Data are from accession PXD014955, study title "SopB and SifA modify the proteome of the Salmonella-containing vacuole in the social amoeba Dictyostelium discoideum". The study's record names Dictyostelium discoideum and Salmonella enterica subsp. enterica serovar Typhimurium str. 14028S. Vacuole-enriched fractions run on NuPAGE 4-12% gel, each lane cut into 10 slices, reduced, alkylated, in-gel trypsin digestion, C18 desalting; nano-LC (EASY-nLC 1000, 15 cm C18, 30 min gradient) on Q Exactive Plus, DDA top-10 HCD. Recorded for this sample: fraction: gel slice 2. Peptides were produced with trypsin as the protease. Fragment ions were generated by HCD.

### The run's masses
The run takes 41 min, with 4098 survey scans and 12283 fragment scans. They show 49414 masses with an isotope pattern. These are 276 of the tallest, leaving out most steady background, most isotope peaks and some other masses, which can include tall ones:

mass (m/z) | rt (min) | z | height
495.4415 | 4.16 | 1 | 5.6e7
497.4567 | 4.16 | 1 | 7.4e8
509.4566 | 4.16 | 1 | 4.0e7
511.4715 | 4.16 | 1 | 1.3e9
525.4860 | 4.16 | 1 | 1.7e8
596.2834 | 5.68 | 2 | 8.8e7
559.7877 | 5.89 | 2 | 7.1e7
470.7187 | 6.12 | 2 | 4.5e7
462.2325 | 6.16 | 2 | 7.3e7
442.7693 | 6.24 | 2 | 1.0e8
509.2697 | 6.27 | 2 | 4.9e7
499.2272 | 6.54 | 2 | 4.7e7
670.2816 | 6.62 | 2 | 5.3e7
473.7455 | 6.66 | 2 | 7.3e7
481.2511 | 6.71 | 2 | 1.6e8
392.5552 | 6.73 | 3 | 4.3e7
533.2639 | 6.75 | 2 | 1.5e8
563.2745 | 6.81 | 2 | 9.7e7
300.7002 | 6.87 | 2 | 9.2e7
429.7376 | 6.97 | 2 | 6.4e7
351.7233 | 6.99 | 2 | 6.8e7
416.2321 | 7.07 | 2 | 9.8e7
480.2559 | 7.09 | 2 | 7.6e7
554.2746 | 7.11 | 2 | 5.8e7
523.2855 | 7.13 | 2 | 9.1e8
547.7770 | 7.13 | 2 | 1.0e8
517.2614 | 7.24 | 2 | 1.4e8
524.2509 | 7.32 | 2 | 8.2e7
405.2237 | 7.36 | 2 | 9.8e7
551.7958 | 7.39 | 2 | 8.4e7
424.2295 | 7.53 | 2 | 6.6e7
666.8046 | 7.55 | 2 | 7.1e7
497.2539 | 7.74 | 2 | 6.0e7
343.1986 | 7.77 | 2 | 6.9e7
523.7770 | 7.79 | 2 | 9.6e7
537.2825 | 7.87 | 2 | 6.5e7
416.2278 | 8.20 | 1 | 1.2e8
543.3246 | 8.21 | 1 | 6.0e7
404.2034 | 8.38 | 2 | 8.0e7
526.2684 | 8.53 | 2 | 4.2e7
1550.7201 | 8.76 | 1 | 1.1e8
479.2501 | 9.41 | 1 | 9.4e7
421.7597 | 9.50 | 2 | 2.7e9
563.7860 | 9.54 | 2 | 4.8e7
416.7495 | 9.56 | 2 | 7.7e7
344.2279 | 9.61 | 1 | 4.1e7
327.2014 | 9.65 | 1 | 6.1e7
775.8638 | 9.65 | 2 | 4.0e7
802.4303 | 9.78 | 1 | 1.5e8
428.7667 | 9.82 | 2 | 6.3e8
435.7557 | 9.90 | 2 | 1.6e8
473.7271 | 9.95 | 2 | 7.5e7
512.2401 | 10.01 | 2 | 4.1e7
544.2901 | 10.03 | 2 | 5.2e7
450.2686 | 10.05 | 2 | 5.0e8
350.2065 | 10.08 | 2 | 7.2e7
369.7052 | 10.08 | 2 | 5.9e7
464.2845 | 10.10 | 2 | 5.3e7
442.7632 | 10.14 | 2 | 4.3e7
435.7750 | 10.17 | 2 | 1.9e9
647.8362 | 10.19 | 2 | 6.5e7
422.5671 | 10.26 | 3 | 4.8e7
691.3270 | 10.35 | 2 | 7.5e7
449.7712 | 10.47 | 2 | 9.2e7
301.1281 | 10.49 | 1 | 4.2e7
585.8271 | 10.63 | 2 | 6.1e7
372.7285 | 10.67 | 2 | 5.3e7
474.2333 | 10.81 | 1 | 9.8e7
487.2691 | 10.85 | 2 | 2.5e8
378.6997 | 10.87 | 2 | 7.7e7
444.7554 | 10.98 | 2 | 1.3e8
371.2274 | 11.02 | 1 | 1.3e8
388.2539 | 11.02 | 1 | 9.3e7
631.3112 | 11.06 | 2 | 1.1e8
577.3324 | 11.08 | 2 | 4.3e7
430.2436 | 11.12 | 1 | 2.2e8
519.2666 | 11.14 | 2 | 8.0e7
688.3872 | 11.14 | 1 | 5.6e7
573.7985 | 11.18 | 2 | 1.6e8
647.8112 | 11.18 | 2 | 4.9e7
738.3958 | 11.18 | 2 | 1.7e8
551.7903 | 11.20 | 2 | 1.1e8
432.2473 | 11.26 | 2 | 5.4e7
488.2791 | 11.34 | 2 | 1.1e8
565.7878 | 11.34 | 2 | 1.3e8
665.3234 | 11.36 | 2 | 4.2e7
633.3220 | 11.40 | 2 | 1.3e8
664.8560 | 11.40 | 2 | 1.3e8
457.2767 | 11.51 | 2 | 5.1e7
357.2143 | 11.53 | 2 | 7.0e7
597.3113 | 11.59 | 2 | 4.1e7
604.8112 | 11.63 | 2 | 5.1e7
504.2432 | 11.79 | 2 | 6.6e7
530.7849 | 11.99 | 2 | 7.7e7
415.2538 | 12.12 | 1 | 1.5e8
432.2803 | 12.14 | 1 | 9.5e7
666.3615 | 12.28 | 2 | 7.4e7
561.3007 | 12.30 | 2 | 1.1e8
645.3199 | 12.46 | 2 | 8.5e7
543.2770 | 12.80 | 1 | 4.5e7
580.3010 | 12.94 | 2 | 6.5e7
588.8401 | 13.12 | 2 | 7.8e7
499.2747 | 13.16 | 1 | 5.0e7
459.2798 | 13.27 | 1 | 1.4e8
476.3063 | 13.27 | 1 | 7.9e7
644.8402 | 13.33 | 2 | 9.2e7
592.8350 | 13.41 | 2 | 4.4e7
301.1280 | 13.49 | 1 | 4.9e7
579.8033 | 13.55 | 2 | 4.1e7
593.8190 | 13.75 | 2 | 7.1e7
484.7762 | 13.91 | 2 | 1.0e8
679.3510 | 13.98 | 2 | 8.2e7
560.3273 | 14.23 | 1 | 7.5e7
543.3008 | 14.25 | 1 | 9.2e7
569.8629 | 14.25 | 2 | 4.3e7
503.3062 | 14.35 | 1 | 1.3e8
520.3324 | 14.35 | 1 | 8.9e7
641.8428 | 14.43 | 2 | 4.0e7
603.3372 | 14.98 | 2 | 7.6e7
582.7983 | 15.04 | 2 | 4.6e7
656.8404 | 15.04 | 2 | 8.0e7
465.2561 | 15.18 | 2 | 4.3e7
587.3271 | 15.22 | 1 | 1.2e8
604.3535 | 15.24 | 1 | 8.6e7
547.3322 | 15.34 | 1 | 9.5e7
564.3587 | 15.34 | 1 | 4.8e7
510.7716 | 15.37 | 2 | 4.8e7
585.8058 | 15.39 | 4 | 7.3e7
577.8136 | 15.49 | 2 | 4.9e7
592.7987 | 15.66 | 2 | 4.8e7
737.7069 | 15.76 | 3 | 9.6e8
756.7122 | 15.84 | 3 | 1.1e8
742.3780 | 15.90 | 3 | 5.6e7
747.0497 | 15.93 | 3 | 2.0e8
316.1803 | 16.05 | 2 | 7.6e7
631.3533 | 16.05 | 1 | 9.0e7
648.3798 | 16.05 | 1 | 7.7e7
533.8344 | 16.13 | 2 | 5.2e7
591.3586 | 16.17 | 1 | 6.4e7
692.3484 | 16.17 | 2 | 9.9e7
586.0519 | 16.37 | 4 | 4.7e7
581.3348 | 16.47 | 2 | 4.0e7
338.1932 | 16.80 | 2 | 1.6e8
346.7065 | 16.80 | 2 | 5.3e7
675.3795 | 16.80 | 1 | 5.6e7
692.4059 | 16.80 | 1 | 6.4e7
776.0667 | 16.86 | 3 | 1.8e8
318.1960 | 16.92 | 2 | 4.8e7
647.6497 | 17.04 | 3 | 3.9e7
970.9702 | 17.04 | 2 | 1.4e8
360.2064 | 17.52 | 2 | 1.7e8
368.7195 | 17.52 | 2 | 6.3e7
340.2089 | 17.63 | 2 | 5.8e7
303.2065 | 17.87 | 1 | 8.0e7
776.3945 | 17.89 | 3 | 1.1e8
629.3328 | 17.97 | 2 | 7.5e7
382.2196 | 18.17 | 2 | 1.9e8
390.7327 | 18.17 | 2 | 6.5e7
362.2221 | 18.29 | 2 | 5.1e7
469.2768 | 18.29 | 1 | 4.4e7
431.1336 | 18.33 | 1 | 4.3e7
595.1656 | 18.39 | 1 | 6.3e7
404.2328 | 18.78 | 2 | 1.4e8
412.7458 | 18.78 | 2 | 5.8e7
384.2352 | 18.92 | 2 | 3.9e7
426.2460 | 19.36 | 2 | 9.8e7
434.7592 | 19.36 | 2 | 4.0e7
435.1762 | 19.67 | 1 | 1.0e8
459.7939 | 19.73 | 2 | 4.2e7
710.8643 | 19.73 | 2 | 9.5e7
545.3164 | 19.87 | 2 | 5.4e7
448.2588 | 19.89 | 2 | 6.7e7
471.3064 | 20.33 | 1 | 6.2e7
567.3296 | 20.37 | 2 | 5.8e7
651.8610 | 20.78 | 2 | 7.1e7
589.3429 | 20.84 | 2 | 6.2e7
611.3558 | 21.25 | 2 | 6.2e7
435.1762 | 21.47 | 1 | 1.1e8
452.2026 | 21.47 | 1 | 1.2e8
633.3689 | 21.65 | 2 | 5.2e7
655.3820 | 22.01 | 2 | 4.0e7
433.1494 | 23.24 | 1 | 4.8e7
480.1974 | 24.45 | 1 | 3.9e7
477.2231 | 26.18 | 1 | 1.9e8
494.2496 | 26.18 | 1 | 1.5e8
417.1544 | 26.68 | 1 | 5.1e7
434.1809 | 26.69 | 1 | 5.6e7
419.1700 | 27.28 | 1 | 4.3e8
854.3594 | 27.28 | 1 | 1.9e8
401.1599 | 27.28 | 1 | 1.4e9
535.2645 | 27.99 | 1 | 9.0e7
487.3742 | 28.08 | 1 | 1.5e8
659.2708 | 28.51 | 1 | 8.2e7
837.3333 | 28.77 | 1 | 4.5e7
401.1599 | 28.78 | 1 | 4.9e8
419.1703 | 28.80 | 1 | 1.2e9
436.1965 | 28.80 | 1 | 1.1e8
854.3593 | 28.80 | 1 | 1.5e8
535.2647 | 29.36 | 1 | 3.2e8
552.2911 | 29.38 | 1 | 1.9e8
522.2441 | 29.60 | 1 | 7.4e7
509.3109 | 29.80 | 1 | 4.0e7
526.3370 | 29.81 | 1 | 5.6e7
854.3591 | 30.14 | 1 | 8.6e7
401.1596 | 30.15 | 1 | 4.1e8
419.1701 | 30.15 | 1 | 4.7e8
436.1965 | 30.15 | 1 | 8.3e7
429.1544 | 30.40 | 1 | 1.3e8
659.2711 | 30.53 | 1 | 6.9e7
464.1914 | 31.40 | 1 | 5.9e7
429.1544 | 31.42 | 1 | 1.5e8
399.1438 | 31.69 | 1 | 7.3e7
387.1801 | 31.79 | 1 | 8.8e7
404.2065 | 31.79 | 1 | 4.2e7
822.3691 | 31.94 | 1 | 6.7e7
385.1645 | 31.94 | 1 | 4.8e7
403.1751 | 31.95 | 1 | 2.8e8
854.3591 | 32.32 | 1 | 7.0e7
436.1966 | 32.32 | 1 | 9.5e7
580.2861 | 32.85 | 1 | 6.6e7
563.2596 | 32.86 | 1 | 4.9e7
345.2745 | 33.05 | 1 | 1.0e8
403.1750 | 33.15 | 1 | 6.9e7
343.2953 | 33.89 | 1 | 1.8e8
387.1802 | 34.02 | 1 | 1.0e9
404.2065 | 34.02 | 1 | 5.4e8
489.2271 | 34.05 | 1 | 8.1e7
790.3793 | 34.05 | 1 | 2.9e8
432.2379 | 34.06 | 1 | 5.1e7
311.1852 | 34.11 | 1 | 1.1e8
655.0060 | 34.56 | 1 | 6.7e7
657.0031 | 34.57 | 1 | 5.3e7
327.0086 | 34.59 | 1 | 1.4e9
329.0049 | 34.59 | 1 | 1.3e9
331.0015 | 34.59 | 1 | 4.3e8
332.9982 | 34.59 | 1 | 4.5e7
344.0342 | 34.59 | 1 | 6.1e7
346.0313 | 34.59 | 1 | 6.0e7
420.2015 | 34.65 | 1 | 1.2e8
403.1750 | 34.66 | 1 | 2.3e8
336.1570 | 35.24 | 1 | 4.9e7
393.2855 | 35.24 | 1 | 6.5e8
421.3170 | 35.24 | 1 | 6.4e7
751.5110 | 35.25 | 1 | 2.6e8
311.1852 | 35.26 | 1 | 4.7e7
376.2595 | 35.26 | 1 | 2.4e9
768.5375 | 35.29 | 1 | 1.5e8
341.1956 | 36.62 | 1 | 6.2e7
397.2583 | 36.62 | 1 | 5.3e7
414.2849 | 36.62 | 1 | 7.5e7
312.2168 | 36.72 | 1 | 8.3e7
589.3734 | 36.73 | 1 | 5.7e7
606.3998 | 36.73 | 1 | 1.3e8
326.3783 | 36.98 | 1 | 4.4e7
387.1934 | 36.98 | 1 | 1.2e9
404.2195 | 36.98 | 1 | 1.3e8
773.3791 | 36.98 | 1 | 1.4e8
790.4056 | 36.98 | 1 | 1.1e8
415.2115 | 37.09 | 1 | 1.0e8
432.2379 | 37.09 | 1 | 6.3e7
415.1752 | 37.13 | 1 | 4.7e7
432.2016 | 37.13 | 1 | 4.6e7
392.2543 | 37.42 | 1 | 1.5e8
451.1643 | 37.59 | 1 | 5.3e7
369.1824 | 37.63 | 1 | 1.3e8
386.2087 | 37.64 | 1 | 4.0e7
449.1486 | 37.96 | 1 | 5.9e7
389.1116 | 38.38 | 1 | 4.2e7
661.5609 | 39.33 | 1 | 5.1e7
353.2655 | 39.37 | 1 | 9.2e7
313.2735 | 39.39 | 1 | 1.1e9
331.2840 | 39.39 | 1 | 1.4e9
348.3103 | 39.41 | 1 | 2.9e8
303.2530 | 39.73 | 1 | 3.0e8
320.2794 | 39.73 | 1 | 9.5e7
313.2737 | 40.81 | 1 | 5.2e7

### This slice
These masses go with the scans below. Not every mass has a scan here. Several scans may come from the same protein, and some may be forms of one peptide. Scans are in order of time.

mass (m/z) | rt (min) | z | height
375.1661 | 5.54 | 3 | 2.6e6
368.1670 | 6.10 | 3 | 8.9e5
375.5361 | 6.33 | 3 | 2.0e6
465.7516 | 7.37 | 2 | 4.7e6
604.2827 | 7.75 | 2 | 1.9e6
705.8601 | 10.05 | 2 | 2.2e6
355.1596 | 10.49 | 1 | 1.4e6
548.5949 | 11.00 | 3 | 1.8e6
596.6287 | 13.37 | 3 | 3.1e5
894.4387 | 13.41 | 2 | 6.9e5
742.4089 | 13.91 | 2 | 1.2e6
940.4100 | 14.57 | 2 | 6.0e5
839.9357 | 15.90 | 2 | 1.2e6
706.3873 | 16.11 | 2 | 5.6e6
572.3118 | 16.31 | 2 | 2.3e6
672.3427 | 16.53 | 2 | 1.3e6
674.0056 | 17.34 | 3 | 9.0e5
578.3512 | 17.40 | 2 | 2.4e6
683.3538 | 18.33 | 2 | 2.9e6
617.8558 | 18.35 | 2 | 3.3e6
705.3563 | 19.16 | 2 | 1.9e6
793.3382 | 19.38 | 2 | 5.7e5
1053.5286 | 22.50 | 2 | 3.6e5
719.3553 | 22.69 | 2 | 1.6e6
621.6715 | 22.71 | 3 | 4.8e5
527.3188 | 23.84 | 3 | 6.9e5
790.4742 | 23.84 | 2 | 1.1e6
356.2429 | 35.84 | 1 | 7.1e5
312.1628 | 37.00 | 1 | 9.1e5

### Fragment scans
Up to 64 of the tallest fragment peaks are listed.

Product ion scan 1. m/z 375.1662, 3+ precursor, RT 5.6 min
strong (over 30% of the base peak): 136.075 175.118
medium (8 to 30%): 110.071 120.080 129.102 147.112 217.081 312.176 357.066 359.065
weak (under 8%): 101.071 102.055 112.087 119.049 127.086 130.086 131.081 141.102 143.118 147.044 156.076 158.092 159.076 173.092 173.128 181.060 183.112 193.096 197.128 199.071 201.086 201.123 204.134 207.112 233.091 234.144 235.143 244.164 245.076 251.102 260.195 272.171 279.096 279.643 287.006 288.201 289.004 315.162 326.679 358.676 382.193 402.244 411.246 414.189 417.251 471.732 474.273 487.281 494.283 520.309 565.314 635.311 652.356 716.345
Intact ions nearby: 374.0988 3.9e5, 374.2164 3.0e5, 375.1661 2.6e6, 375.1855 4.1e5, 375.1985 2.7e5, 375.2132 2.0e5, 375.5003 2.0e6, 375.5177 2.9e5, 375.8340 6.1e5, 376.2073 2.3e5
Ion assignments: 102.055 (Imm-E), 110.071 (Imm-H), 112.087 (Imm-R-NH3), 131.081 (int(SA-CO)), 136.075 (Imm-Y), 158.092 (y1-NH3), 159.076 (int(SA)), 175.118 (y1), 199.071 (int(ES-H2O)), 217.081 (int(ES)), 245.076 (int(DE)), 251.102 (a2), 279.096 (b2), 279.643 (y4(2+)), 312.176 (y2), 315.162 (y5(2+)), 326.679 (y6-CH4SO(2+)), 358.676 (y6(2+)), 411.246 (y3), 414.189 (y7-H2O(2+)), 494.283 (y4-CH4SO), 565.314 (y5-CH4SO), 716.345 (y6)
Proposed sequence: YDESAM[Oxidation]VHR (confident)

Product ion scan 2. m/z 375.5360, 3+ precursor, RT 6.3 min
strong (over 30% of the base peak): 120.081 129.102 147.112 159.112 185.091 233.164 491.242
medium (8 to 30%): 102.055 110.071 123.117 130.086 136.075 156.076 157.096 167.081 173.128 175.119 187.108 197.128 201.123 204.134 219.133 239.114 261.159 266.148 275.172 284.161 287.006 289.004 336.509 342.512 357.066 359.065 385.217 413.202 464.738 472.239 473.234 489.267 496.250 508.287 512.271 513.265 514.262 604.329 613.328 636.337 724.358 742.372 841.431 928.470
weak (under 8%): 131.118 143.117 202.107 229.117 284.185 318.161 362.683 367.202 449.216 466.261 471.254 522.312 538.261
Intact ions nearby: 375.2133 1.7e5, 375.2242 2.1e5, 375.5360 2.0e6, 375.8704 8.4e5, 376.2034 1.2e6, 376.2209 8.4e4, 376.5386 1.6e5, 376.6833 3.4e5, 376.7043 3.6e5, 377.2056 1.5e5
Ion assignments: 102.055 (Imm-E), 110.071 (Imm-H), 129.102 (y1-H2O), 130.086 (y1-NH3), 147.112 (y1), 197.128 (b2), 266.148 (b3-H2O), 284.161 (b3), 342.512 (y9(3+)), 362.683 (y6-H2O(2+)), 385.217 (y3), 413.202 (int(PSVE)), 464.738 (y8(2+)), 496.250 (y4-H2O), 512.271 (b5), 513.265 (y9(2+)), 514.262 (y4), 613.328 (y5), 724.358 (y6-H2O), 742.372 (y6), 841.431 (b8), 928.470 (y8)
Proposed sequence: VPSVEVETHK (confident)

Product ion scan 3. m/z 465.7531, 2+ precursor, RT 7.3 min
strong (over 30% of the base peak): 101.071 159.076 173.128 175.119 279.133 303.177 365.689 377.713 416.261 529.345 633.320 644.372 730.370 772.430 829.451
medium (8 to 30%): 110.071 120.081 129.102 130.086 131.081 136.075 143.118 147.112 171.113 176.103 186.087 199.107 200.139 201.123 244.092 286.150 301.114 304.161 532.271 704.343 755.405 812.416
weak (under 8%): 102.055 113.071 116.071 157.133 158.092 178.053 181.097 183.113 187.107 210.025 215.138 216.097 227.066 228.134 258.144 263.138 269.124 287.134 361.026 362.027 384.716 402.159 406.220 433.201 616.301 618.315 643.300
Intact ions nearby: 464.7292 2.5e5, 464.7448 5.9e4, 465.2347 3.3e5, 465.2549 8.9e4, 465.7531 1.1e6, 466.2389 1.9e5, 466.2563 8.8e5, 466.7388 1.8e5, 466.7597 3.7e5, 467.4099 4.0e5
Ion assignments: 101.071 (Imm-Q), 131.081 (a2), 158.092 (y1-NH3), 159.076 (b2), 175.119 (y1), 186.087 (int(GQ)), 216.097 (int(QD-CO)), 244.092 (int(QD)), 269.124 (b3-H2O), 286.150 (y2-NH3), 287.134 (b3), 301.114 (int(GQD)), 303.177 (y2), 377.713 (y6-H2O(2+)), 402.159 (b4), 406.220 (y7-H2O(2+)), 416.261 (y3), 529.345 (y4), 644.372 (y5), 755.405 (y6-NH3), 772.430 (y6), 829.451 (y7)
Proposed sequence: TGQDLLQR (confident)

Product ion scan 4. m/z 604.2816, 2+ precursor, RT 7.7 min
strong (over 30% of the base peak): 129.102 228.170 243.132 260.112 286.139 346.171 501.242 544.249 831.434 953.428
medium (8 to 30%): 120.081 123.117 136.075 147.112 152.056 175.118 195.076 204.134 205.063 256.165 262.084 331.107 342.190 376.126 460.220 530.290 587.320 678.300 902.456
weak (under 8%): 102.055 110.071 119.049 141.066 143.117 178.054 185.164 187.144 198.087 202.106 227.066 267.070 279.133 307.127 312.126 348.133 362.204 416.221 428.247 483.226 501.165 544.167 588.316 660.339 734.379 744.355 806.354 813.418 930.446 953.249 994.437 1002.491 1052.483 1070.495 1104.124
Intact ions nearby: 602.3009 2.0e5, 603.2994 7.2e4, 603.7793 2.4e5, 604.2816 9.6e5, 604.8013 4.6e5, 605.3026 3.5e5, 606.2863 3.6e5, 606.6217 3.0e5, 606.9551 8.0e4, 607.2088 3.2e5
Ion assignments: 120.081 (Imm-F), 129.102 (y1-H2O), 141.066 (b2-CH4SO), 147.112 (y1), 198.087 (b3-CH4SO), 204.134 (y2), 205.063 (b2), 262.084 (b3), 348.133 (a4), 362.204 (y4), 376.126 (b4), 416.221 (y9(2+)), 530.290 (y6), 587.320 (y7), 734.379 (y8), 813.418 (y9-H2O), 831.434 (y9), 1002.491 (y11)
Proposed sequence: M[Oxidation]GGNPFGPAGTGK selected as M+1 (confident)

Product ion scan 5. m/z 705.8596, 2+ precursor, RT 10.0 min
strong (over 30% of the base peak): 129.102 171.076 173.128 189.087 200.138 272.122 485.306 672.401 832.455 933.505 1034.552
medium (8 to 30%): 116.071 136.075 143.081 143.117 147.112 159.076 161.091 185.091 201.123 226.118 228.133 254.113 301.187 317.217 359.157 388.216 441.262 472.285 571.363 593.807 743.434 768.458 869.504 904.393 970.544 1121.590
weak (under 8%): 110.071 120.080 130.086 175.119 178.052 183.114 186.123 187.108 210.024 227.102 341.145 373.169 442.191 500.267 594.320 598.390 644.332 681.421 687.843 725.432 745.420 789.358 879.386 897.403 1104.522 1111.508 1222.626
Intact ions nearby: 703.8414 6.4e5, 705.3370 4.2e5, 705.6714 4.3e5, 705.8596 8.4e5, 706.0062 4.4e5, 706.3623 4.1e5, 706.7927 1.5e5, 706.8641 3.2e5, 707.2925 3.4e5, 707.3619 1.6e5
Ion assignments: 129.102 (y1-H2O), 130.086 (y1-NH3), 147.112 (y1), 161.091 (a2), 171.076 (b2-H2O), 189.087 (b2), 226.118 (int(PAG)), 272.122 (b3-H2O), 317.217 (y3), 359.157 (b4-H2O), 485.306 (y5), 598.390 (y6), 745.420 (y7), 768.458 (y8-CH4SO), 832.455 (y8), 869.504 (y9-CH4SO), 933.505 (y9), 1034.552 (y10), 1121.590 (y11), 1222.626 (y12)
Proposed sequence: STTSTTSM[Oxidation]IPAGLK (confident)

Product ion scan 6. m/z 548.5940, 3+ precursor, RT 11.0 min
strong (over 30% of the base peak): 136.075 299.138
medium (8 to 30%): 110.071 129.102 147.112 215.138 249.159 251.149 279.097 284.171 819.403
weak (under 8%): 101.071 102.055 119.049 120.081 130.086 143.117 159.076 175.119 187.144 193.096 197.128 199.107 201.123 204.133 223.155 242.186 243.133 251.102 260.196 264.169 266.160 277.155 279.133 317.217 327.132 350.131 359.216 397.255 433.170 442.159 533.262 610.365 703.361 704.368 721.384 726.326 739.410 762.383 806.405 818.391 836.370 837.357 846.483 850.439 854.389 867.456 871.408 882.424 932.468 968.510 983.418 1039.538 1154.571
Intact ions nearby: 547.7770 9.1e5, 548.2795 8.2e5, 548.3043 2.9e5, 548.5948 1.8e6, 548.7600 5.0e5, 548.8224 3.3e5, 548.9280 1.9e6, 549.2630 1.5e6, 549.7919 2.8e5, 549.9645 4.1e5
Ion assignments: 101.071 (Imm-Q), 102.055 (Imm-E), 110.071 (Imm-H), 129.102 (y1-H2O), 130.086 (y1-NH3), 136.075 (Imm-Y), 147.112 (y1), 223.155 (int(LH-CO)), 251.102 (int(YD-CO)), 251.149 (int(LH)), 266.160 (y2-H2O), 279.097 (int(YD)), 284.171 (y2), 299.138 (a2), 327.132 (b2), 350.131 (int(YDA)), 397.255 (y3), 442.159 (int(YYD)), 610.365 (y5), 739.410 (y6), 850.439 (y7-NH3), 867.456 (y7), 968.510 (y8), 1039.538 (y9), 1154.571 (y10)
Proposed sequence: YYYDATQENVLHK (confident)

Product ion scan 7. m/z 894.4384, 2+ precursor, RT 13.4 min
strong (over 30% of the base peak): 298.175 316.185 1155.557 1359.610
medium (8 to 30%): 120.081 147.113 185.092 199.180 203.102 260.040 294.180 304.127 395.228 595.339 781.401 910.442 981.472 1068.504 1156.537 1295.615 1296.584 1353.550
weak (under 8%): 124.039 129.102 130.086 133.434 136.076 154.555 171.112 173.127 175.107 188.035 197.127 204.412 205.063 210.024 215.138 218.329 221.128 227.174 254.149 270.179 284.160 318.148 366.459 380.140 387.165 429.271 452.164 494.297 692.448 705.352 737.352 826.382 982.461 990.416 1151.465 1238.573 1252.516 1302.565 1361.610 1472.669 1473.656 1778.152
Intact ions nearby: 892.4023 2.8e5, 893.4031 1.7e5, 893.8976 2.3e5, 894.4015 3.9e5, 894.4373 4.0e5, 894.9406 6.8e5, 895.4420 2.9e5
Ion assignments: 120.081 (Imm-F), 129.102 (y1-H2O), 130.086 (y1-NH3), 147.113 (y1), 171.112 (int(IG)), 175.107 (a2), 185.092 (b2-H2O), 197.127 (int(TI-H2O)), 199.180 (int(II-CO)), 203.102 (b2), 205.063 (int(GM[Oxidation])), 215.138 (int(TI)), 227.174 (int(II)), 294.180 (y2), 298.175 (b3-H2O), 316.185 (b3), 318.148 (int(IGM[Oxidation])), 395.228 (y3), 429.271 (b4), 494.297 (y4), 595.339 (y5), 781.401 (y7), 910.442 (y8), 981.472 (y9), 1068.504 (y10), 1155.557 (y11), 1295.615 (y13-CH4SO), 1302.565 (y12), 1359.610 (y13), 1472.669 (y14)
Proposed sequence: TTIIGM[Oxidation]SSAEGETVTFK (confident)

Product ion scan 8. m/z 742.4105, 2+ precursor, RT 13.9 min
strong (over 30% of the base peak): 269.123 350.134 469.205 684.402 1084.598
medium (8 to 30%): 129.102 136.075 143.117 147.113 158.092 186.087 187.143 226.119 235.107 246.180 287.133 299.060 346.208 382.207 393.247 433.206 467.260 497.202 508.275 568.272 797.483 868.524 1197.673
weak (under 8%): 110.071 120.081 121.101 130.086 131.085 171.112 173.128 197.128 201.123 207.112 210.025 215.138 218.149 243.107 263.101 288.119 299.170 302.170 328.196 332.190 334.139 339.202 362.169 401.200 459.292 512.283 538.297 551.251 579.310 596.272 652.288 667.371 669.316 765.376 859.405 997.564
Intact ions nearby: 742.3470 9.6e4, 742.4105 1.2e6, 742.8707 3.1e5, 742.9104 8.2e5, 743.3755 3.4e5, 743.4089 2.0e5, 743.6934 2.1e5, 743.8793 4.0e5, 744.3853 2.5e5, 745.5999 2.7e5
Ion assignments: 129.102 (y1-H2O), 130.086 (y1-NH3), 147.113 (y1), 158.092 (a2), 186.087 (b2), 187.143 (int(TI-CO)), 197.128 (int(TI-H2O)), 201.123 (y2-NH3), 215.138 (int(TI)), 218.149 (y2), 226.119 (int(PQ)), 269.123 (b3-H2O), 287.133 (b3), 288.119 (int(SEA)), 302.170 (int(TIS)), 328.196 (y3-H2O), 339.202 (int(IPQ)), 346.208 (y3), 382.207 (b4-H2O), 401.200 (int(ISEA)), 459.292 (y4), 467.260 (int(PQLQ)), 538.297 (int(PQLQA)), 667.371 (y6-NH3), 669.316 (b7-H2O), 684.402 (y6), 797.483 (y7), 868.524 (y8), 997.564 (y9), 1084.598 (y10), 1197.673 (y11)
Proposed sequence: NATISEAIPQLQAK (confident)

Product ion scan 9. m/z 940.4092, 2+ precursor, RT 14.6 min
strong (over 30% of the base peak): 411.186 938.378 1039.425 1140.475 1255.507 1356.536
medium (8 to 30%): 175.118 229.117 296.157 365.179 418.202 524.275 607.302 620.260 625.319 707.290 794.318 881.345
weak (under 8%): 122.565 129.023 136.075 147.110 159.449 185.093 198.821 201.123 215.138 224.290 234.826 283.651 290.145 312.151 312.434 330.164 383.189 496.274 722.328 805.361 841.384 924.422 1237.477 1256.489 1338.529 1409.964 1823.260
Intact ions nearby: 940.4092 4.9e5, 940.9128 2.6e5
Ion assignments: 175.118 (y1), 201.123 (int(LD-CO)), 215.138 (int(LT)), 229.117 (int(LD)), 290.145 (y2), 296.157 (b3), 312.151 (int(DLT-H2O)), 330.164 (int(DLT)), 383.189 (a4), 411.186 (b4), 418.202 (y3), 496.274 (a5), 524.275 (b5), 607.302 (b6-H2O), 620.260 (y5), 625.319 (b6), 707.290 (y6), 722.328 (b7-H2O), 794.318 (y7), 841.384 (b8), 881.345 (y8), 924.422 (b9-H2O), 938.378 (y9), 1039.425 (y10), 1140.475 (y11), 1237.477 (y12-H2O), 1255.507 (y12), 1338.529 (y13-H2O), 1356.536 (y13)
Proposed sequence: [Gln->pyro-Glu]-QALDLTDTTGSSSSDQDR (confident)

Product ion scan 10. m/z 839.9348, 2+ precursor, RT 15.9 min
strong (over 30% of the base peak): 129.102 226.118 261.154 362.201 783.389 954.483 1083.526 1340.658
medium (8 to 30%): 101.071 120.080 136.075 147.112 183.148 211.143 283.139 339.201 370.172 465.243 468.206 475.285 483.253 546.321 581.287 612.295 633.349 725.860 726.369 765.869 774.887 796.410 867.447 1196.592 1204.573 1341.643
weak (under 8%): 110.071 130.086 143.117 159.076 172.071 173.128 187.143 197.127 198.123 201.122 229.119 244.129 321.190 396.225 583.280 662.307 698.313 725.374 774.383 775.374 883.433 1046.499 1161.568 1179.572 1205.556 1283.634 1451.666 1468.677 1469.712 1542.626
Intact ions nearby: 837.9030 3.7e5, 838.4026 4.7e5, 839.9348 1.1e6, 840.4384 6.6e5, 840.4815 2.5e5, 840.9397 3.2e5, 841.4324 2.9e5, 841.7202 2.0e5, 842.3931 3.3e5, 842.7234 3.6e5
Ion assignments: 101.071 (Imm-Q), 129.102 (y1-H2O), 130.086 (y1-NH3), 136.075 (Imm-Y), 147.112 (y1), 159.076 (int(SA)), 173.128 (int(SL-CO)), 183.148 (a2), 198.123 (int(PQ-CO)), 201.122 (int(SL)), 211.143 (b2), 226.118 (int(PQ)), 244.129 (y2-NH3), 261.154 (y2), 283.139 (int(PQG)), 321.190 (b3-H2O), 339.201 (b3), 362.201 (y3), 370.172 (int(PQGS)), 396.225 (b4), 465.243 (b5-H2O), 475.285 (y4), 483.253 (b5), 546.321 (y5), 612.295 (int(PQGSLE)), 633.349 (y6), 725.374 (b7), 725.860 (y14-H2O(2+)), 774.383 (y15-H2O(2+)), 783.389 (y15(2+)), 796.410 (y7), 867.447 (y8), 954.483 (y9), 1046.499 (b10), 1083.526 (y10), 1179.572 (y11-NH3), 1204.573 (b12), 1283.634 (y12), 1340.658 (y13)
Proposed sequence: LPQGSLESAYSAITNK (confident)

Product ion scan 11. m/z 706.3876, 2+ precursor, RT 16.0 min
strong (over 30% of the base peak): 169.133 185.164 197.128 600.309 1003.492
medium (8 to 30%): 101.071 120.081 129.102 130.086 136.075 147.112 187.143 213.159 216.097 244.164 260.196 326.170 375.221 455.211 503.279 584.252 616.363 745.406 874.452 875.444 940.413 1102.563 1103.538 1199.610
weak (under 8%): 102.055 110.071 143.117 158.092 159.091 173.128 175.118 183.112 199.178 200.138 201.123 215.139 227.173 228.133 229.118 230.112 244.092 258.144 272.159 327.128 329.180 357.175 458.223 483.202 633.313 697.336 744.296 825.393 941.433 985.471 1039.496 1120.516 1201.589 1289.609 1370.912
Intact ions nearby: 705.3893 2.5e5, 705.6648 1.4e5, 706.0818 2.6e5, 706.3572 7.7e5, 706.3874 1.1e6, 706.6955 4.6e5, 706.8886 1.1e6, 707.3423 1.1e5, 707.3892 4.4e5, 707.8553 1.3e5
Ion assignments: 101.071 (Imm-Q), 102.055 (Imm-E), 129.102 (y1-H2O), 130.086 (y1-NH3), 147.112 (y1), 169.133 (int(VP-CO)), 185.164 (a2), 197.128 (int(VP)), 201.123 (int(VE-CO)), 213.159 (b2), 216.097 (int(QD-CO)), 229.118 (int(VE)), 244.092 (int(QD)), 260.196 (y2), 326.170 (int(PVE)), 357.175 (int(IQD)), 375.221 (y3), 455.211 (int(PVEE)), 503.279 (y4), 584.252 (int(PVEEE)), 600.309 (y10(2+)), 616.363 (y5), 697.336 (int(PVEEEI)), 745.406 (y6), 874.452 (y7), 985.471 (y8-H2O), 1003.492 (y8), 1102.563 (y9), 1199.610 (y10)
Proposed sequence: LVPVEEEIQDLK (confident)

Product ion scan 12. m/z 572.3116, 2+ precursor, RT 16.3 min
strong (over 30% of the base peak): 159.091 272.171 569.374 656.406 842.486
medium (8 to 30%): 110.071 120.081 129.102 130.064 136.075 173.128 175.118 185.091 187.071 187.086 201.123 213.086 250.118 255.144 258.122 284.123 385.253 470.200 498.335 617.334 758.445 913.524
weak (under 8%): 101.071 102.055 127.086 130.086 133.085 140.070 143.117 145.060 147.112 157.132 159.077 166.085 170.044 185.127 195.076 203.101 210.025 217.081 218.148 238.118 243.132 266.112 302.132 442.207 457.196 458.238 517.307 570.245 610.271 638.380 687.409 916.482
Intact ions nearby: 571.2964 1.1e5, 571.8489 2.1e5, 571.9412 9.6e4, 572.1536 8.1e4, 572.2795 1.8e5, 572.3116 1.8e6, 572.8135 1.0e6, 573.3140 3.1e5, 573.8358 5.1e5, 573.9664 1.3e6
Ion assignments: 102.055 (a1), 157.132 (int(AI-CO)), 159.077 (int(SA)), 159.091 (Imm-W), 175.118 (y1), 185.127 (int(AI)), 203.101 (a2), 213.086 (b2-H2O), 255.144 (y2-NH3), 258.122 (int(AW)), 272.171 (y2), 284.123 (b3-H2O), 302.132 (b3), 385.253 (y3), 458.238 (int(WSAI)), 470.200 (b4-H2O), 498.335 (y4), 569.374 (y5), 656.406 (y6), 842.486 (y7), 913.524 (y8)
Proposed sequence: ETAWSAIIPR (confident)

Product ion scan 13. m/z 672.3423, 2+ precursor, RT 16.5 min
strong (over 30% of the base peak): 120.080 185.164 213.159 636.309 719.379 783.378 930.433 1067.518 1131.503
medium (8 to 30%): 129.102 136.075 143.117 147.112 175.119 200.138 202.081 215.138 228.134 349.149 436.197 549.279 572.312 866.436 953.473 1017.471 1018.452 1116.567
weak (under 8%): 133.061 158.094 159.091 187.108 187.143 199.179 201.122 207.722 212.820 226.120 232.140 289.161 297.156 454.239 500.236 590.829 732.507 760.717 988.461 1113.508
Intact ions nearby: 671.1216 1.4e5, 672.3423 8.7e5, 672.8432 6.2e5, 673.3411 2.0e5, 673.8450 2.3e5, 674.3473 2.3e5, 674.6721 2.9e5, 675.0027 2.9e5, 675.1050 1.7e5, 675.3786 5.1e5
Ion assignments: 120.080 (Imm-F), 158.094 (y1-NH3), 175.119 (y1), 185.164 (a2), 200.138 (int(LN-CO)), 201.122 (int(SL)), 202.081 (int(NS)), 213.159 (b2), 228.134 (int(LN)), 289.161 (y2), 349.149 (int(NSF)), 436.197 (y3), 500.236 (y8-H2O(2+)), 549.279 (y4), 572.312 (y5-CH4SO), 636.309 (y5), 719.379 (y6-CH4SO), 783.378 (y6), 930.433 (y7), 953.473 (y8-CH4SO), 1017.471 (y8), 1067.518 (y9-CH4SO), 1113.508 (y9-H2O), 1131.503 (y9)
Proposed sequence: VLNSFFSLM[Oxidation]NR (confident)

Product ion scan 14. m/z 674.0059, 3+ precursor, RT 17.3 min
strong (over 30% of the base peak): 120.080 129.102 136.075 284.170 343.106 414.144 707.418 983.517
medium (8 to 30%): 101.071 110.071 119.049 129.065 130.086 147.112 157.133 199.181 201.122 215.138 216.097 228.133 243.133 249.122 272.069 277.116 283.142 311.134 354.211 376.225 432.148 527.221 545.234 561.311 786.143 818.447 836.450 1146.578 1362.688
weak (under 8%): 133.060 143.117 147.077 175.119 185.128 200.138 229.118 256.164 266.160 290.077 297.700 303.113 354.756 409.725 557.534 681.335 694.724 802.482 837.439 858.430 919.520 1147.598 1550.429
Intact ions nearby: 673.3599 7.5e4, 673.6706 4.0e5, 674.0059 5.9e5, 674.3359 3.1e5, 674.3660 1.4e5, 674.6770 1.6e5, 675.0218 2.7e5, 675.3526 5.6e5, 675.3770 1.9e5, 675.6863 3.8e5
Ion assignments: 101.071 (Imm-Q), 110.071 (Imm-H), 120.080 (Imm-F), 129.102 (y1-H2O), 130.086 (y1-NH3), 136.075 (Imm-Y), 147.112 (y1), 157.133 (int(AI-CO)), 185.128 (int(AI)), 201.122 (int(IS)), 216.097 (int(SQ)), 228.133 (int(GGL)), 249.122 (int(FE-CO)), 256.164 (int(AAI)), 266.160 (y2-H2O), 272.069 (b2-H2O), 277.116 (int(FE)), 283.142 (int(YF-CO)), 284.170 (y2), 290.077 (b2), 311.134 (int(YF)), 343.106 (b3-H2O), 354.211 (y7(2+)), 409.725 (y8-H2O(2+)), 414.144 (b4-H2O), 432.148 (b4), 527.221 (b5-H2O), 545.234 (b5), 561.311 (int(PGGLVH)), 681.335 (y12(2+)), 707.418 (y7), 818.447 (y8-H2O), 836.450 (y8), 983.517 (y9), 1146.578 (y10)
Proposed sequence: EC[Carbamidomethyl]AAIISQYFEPGGLVHK selected as M+1 (confident)

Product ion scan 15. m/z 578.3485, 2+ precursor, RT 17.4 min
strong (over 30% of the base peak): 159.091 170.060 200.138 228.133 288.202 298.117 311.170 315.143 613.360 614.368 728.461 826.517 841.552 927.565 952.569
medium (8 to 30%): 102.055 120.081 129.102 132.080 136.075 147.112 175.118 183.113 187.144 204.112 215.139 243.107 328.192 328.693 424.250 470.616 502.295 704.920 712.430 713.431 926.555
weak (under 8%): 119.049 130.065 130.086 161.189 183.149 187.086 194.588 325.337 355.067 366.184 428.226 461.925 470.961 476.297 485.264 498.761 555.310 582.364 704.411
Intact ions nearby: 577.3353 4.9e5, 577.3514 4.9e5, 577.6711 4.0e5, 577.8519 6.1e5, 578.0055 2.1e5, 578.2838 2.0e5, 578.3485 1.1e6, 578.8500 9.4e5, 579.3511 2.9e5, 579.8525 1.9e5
Ion assignments: 129.102 (y1-H2O), 130.086 (y1-NH3), 147.112 (y1), 159.091 (Imm-W), 298.117 (b2-NH3), 315.143 (b2), 428.226 (b3), 485.264 (y4-NH3), 502.295 (y4), 728.461 (y6), 841.552 (y7), 952.569 (y8-NH3)
Proposed sequence: WQLLLNQIK (leaning)

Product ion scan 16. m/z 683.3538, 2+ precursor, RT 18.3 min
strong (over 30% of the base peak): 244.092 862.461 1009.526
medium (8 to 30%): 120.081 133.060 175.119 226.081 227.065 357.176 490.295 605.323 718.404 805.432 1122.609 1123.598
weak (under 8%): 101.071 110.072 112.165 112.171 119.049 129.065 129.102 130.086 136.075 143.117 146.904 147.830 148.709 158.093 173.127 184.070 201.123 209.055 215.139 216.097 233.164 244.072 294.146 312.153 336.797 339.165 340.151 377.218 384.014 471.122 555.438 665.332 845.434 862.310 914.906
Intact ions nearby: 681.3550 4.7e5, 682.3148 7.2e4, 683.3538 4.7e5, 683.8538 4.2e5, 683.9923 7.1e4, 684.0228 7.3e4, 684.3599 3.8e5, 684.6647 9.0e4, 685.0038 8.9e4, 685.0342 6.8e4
Ion assignments: 101.071 (Imm-Q), 120.081 (Imm-F), 158.093 (y1-NH3), 173.127 (int(SL-CO)), 175.119 (y1), 201.123 (int(SL)), 215.139 (int(LT)), 216.097 (a2), 226.081 (b2-H2O), 227.065 (b2-NH3), 244.092 (b2), 339.165 (b3-H2O), 340.151 (b3-NH3), 357.176 (b3), 377.218 (y3), 490.295 (y4), 605.323 (y5), 718.404 (y6), 805.432 (y7), 845.434 (y8-NH3), 862.461 (y8), 1009.526 (y9), 1122.609 (y10)
Proposed sequence: DQLFGSLDLTTR (confident)

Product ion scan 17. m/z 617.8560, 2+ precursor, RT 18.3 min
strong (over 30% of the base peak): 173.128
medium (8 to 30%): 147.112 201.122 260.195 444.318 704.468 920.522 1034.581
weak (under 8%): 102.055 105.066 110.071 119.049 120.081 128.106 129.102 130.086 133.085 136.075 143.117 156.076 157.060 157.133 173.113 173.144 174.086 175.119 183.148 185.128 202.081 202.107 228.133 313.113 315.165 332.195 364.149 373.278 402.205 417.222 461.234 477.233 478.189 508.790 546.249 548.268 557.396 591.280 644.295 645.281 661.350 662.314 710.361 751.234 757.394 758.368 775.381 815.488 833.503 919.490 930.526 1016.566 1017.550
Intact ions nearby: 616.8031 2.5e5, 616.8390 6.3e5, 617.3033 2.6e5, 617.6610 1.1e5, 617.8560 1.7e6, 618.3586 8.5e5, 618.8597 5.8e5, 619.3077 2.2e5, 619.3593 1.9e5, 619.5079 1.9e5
Ion assignments: 102.055 (Imm-E), 120.081 (Imm-F), 129.102 (y1-H2O), 130.086 (y1-NH3), 147.112 (y1), 157.133 (int(IA-CO)), 173.128 (a2), 174.086 (int(NS-CO)), 185.128 (int(IA)), 201.122 (b2), 202.081 (int(NS)), 228.133 (int(IN)), 260.195 (y2), 315.165 (b3), 332.195 (int(FIA)), 364.149 (int(SEF)), 373.278 (y3), 444.318 (y4), 461.234 (int(EFIA)), 477.233 (int(SEFI)), 478.189 (int(NSEF)), 508.790 (y9-H2O(2+)), 557.396 (y5), 704.468 (y6), 833.503 (y7), 1016.566 (y9-H2O), 1017.550 (y9-NH3), 1034.581 (y9)
Proposed sequence: SINSEFIAILK (confident)

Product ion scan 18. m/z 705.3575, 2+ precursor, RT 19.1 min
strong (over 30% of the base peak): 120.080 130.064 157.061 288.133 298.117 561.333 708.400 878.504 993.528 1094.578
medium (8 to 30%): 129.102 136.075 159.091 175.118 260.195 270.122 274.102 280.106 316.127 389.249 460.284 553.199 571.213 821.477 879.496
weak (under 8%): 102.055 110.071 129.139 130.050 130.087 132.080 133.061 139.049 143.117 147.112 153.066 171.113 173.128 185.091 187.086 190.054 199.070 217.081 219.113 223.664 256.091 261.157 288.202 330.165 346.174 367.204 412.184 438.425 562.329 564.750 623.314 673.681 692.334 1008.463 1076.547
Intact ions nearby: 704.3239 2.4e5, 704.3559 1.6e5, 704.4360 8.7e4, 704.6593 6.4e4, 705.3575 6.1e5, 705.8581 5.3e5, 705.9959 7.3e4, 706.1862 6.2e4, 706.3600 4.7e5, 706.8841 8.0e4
Ion assignments: 102.055 (a1), 120.080 (Imm-F), 143.117 (int(GL-CO)), 159.091 (Imm-W), 171.113 (int(GL)), 175.118 (y1), 199.070 (int(TD-H2O)), 217.081 (int(TD)), 256.091 (int(TDG-H2O)), 261.157 (int(LF)), 274.102 (int(TDG)), 288.133 (a2), 288.202 (y2), 298.117 (b2-H2O), 316.127 (b2), 389.249 (y3), 460.284 (y4), 561.333 (y5), 571.213 (b5-H2O), 708.400 (y6), 821.477 (y7), 878.504 (y8), 993.528 (y9), 1094.578 (y10)
Proposed sequence: EWTDGLFTATLR (confident)

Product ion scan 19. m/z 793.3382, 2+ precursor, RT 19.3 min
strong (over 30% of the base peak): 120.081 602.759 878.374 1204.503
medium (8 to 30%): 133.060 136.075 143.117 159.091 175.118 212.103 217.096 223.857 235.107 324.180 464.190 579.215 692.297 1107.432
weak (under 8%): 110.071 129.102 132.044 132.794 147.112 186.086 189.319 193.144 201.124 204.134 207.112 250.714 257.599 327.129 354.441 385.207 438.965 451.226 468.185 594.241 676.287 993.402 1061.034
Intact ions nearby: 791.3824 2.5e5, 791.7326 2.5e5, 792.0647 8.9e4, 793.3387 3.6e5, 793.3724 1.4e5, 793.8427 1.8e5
Ion assignments: 120.081 (Imm-F), 159.091 (Imm-W), 175.118 (y1), 207.112 (a2), 212.103 (int(PN)), 217.096 (b2-H2O), 235.107 (b2), 327.129 (int(PND)), 464.190 (y3), 579.215 (y4), 594.241 (y9-NH3(2+)), 602.759 (y9(2+)), 676.287 (y10(2+)), 692.297 (y5), 878.374 (y6), 993.402 (y7), 1107.432 (y8), 1204.503 (y9)
Proposed sequence: FSFPNDWLDC[Carbamidomethyl]ER (confident)

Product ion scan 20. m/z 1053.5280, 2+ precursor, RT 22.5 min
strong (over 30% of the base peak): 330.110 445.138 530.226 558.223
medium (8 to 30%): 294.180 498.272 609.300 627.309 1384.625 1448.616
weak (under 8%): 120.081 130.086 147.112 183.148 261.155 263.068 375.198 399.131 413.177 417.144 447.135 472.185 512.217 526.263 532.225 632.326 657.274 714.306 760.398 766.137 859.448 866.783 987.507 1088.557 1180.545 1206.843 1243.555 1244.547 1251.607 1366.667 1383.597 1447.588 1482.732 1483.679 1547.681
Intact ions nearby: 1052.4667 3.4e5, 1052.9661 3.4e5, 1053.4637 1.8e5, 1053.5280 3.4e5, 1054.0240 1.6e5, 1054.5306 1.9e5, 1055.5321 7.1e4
Ion assignments: 120.081 (Imm-F), 130.086 (y1-NH3), 147.112 (y1), 261.155 (y2), 375.198 (y3), 413.177 (b4), 498.272 (a5), 526.263 (b5), 609.300 (b6-H2O), 627.309 (b6), 632.326 (y6), 760.398 (y7), 859.448 (y8), 987.507 (y9), 1088.557 (y10), 1251.607 (y11), 1366.667 (y12)
Proposed sequence: [Gln->pyro-Glu]-QFGPLTIDYTQVQASVNNK (confident)

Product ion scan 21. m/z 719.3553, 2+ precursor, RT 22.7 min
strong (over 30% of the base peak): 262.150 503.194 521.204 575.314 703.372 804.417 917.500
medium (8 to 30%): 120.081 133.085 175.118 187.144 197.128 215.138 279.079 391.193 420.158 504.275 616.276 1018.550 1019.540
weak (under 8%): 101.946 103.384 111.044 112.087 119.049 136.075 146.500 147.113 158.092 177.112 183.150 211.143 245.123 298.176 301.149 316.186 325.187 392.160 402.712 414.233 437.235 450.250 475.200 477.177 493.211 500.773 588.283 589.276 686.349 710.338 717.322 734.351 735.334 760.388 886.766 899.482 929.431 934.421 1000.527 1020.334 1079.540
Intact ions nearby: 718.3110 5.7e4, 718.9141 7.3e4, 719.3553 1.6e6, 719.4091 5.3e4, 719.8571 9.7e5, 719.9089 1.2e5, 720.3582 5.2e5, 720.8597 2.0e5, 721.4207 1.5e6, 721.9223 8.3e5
Ion assignments: 112.087 (Imm-R-NH3), 136.075 (Imm-Y), 158.092 (y1-NH3), 175.118 (y1), 187.144 (int(LT-CO)), 197.128 (int(LT-H2O)), 215.138 (int(LT)), 245.123 (y2-NH3), 262.150 (y2), 279.079 (a2), 298.176 (int(TLT-H2O)), 301.149 (int(TQA)), 316.186 (int(TLT)), 391.193 (y3), 392.160 (a3), 402.712 (y7(2+)), 414.233 (int(LTQA)), 420.158 (b3), 450.250 (y8-H2O(2+)), 493.211 (a4), 500.773 (y9-H2O(2+)), 503.194 (b4-H2O), 504.275 (y4), 521.204 (b4), 575.314 (y5), 616.276 (b5-H2O), 686.349 (y6-NH3), 703.372 (y6), 717.322 (b6-H2O), 735.334 (b6), 804.417 (y7), 899.482 (y8-H2O), 917.500 (y8), 934.421 (b8), 1018.550 (y9)
Proposed sequence: C[Pyro-carbamidomethyl]YLTLTQALESR (leaning)

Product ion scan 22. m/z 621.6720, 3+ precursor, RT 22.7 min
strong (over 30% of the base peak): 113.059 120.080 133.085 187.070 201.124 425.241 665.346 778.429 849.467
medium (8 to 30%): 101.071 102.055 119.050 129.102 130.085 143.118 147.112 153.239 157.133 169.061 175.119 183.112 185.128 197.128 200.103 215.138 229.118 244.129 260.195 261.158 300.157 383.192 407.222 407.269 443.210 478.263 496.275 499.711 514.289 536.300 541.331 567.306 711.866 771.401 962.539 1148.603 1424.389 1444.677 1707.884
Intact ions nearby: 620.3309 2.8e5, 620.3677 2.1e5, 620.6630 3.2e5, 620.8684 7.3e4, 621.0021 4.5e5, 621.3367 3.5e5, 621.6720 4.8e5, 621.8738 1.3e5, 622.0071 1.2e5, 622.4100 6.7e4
Ion assignments: 101.071 (Imm-Q), 102.055 (a1), 120.080 (Imm-F), 129.102 (y1-H2O), 130.085 (y1-NH3), 147.112 (y1), 157.133 (int(IA-CO)), 169.061 (int(GE-H2O)), 185.128 (int(IA)), 187.070 (int(GE)), 197.128 (int(IT-H2O)), 200.103 (int(AQ)), 201.124 (a2), 215.138 (int(IT)), 229.118 (b2), 244.129 (int(TAA)), 260.195 (y2), 261.158 (int(FL)), 407.269 (y3), 425.241 (y7(2+)), 443.210 (int(ALEE)), 496.275 (b5-H2O), 514.289 (b5), 536.300 (y4), 567.306 (b6-H2O), 665.346 (y5), 778.429 (y6), 849.467 (y7), 962.539 (y8), 1148.603 (y10)
Proposed sequence: EVITAAQGEIALEEFLK selected as M+2 (confident)

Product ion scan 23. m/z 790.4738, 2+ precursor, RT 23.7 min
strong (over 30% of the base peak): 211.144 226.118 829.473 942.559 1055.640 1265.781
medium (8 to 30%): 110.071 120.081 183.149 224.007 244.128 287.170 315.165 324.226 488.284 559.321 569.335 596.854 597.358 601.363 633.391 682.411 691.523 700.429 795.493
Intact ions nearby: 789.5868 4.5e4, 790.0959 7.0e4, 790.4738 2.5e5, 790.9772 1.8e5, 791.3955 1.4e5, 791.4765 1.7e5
Ion assignments: 183.149 (int(PL-CO)), 211.144 (int(PL)), 226.118 (b3-H2O), 244.128 (b3), 287.170 (a4), 315.165 (b4), 324.226 (int(PLI)), 488.284 (y4), 601.363 (y5), 633.391 (y11(2+)), 700.429 (y6), 829.473 (y7), 942.559 (y8), 1055.640 (y9), 1265.781 (y11)
Proposed sequence: VSGAPLILEVLAIER (confident)

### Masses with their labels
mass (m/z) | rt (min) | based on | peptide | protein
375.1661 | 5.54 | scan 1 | YDESAM[Oxidation]VHR | dhcA
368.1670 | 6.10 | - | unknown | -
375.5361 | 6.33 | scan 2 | VPSVEVETHK | dhcA
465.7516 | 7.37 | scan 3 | TGQDLLQR | dhcA
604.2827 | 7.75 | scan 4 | M[Oxidation]GGNPFGPAGTGK selected as M+1 | dhcA
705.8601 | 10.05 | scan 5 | STTSTTSM[Oxidation]IPAGLK | dhcA
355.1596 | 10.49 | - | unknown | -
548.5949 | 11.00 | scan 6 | YYYDATQENVLHK | dhcA
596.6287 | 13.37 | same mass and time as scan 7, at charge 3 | TTIIGM[Oxidation]SSAEGETVTFK | dhcA
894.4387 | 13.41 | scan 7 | TTIIGM[Oxidation]SSAEGETVTFK | dhcA
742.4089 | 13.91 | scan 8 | NATISEAIPQLQAK | dhcA
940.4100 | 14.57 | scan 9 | [Gln->pyro-Glu]-QALDLTDTTGSSSSDQDR | dhcA
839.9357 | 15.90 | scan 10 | LPQGSLESAYSAITNK | dhcA
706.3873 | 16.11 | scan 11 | LVPVEEEIQDLK | dhcA
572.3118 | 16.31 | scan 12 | ETAWSAIIPR | dhcA
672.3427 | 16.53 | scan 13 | VLNSFFSLM[Oxidation]NR | dhcA
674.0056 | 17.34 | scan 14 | EC[Carbamidomethyl]AAIISQYFEPGGLVHK selected as M+1 | dhcA
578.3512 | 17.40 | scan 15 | WQLLLNQIK (uncertain) | dhcA, if the peptide is right
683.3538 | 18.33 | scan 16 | DQLFGSLDLTTR | dhcA
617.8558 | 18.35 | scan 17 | SINSEFIAILK | dhcA
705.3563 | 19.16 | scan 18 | EWTDGLFTATLR | dhcA
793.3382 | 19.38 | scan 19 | FSFPNDWLDC[Carbamidomethyl]ER | dhcA
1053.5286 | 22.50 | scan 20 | [Gln->pyro-Glu]-QFGPLTIDYTQVQASVNNK | dhcA
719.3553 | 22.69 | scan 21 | C[Pyro-carbamidomethyl]YLTLTQALESR (uncertain) | dhcA, if the peptide is right
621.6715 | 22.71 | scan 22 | EVITAAQGEIALEEFLK selected as M+2 | dhcA
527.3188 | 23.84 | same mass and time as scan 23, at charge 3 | VSGAPLILEVLAIER | dhcA
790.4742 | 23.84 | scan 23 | VSGAPLILEVLAIER | dhcA
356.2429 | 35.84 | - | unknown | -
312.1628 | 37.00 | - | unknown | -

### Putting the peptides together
- Scans 1, 2, 3, 4, 5, 6, 7, 8, 9, 10, 11, 12, 13, 14, 16, 17, 18, 19, 20, 22 and 23: 21 peptides of Dynein heavy chain, cytoplasmic (dhcA, P34036). These scans cover residues 1069-1077, 1095-1110, 1168-1186, 1259-1266, 1269-1280, 1296-1309, 1369-1398, 1416-1425, 1516-1532, 1638-1648, 1650-1664, 1739-1755, 1912-1924, 1968-1980, 2314-2337, 2480-2493, 2497-2514, 2533-2543 and 2631-2640 of its 4730 residues. Scans 15 and 21 may belong here too.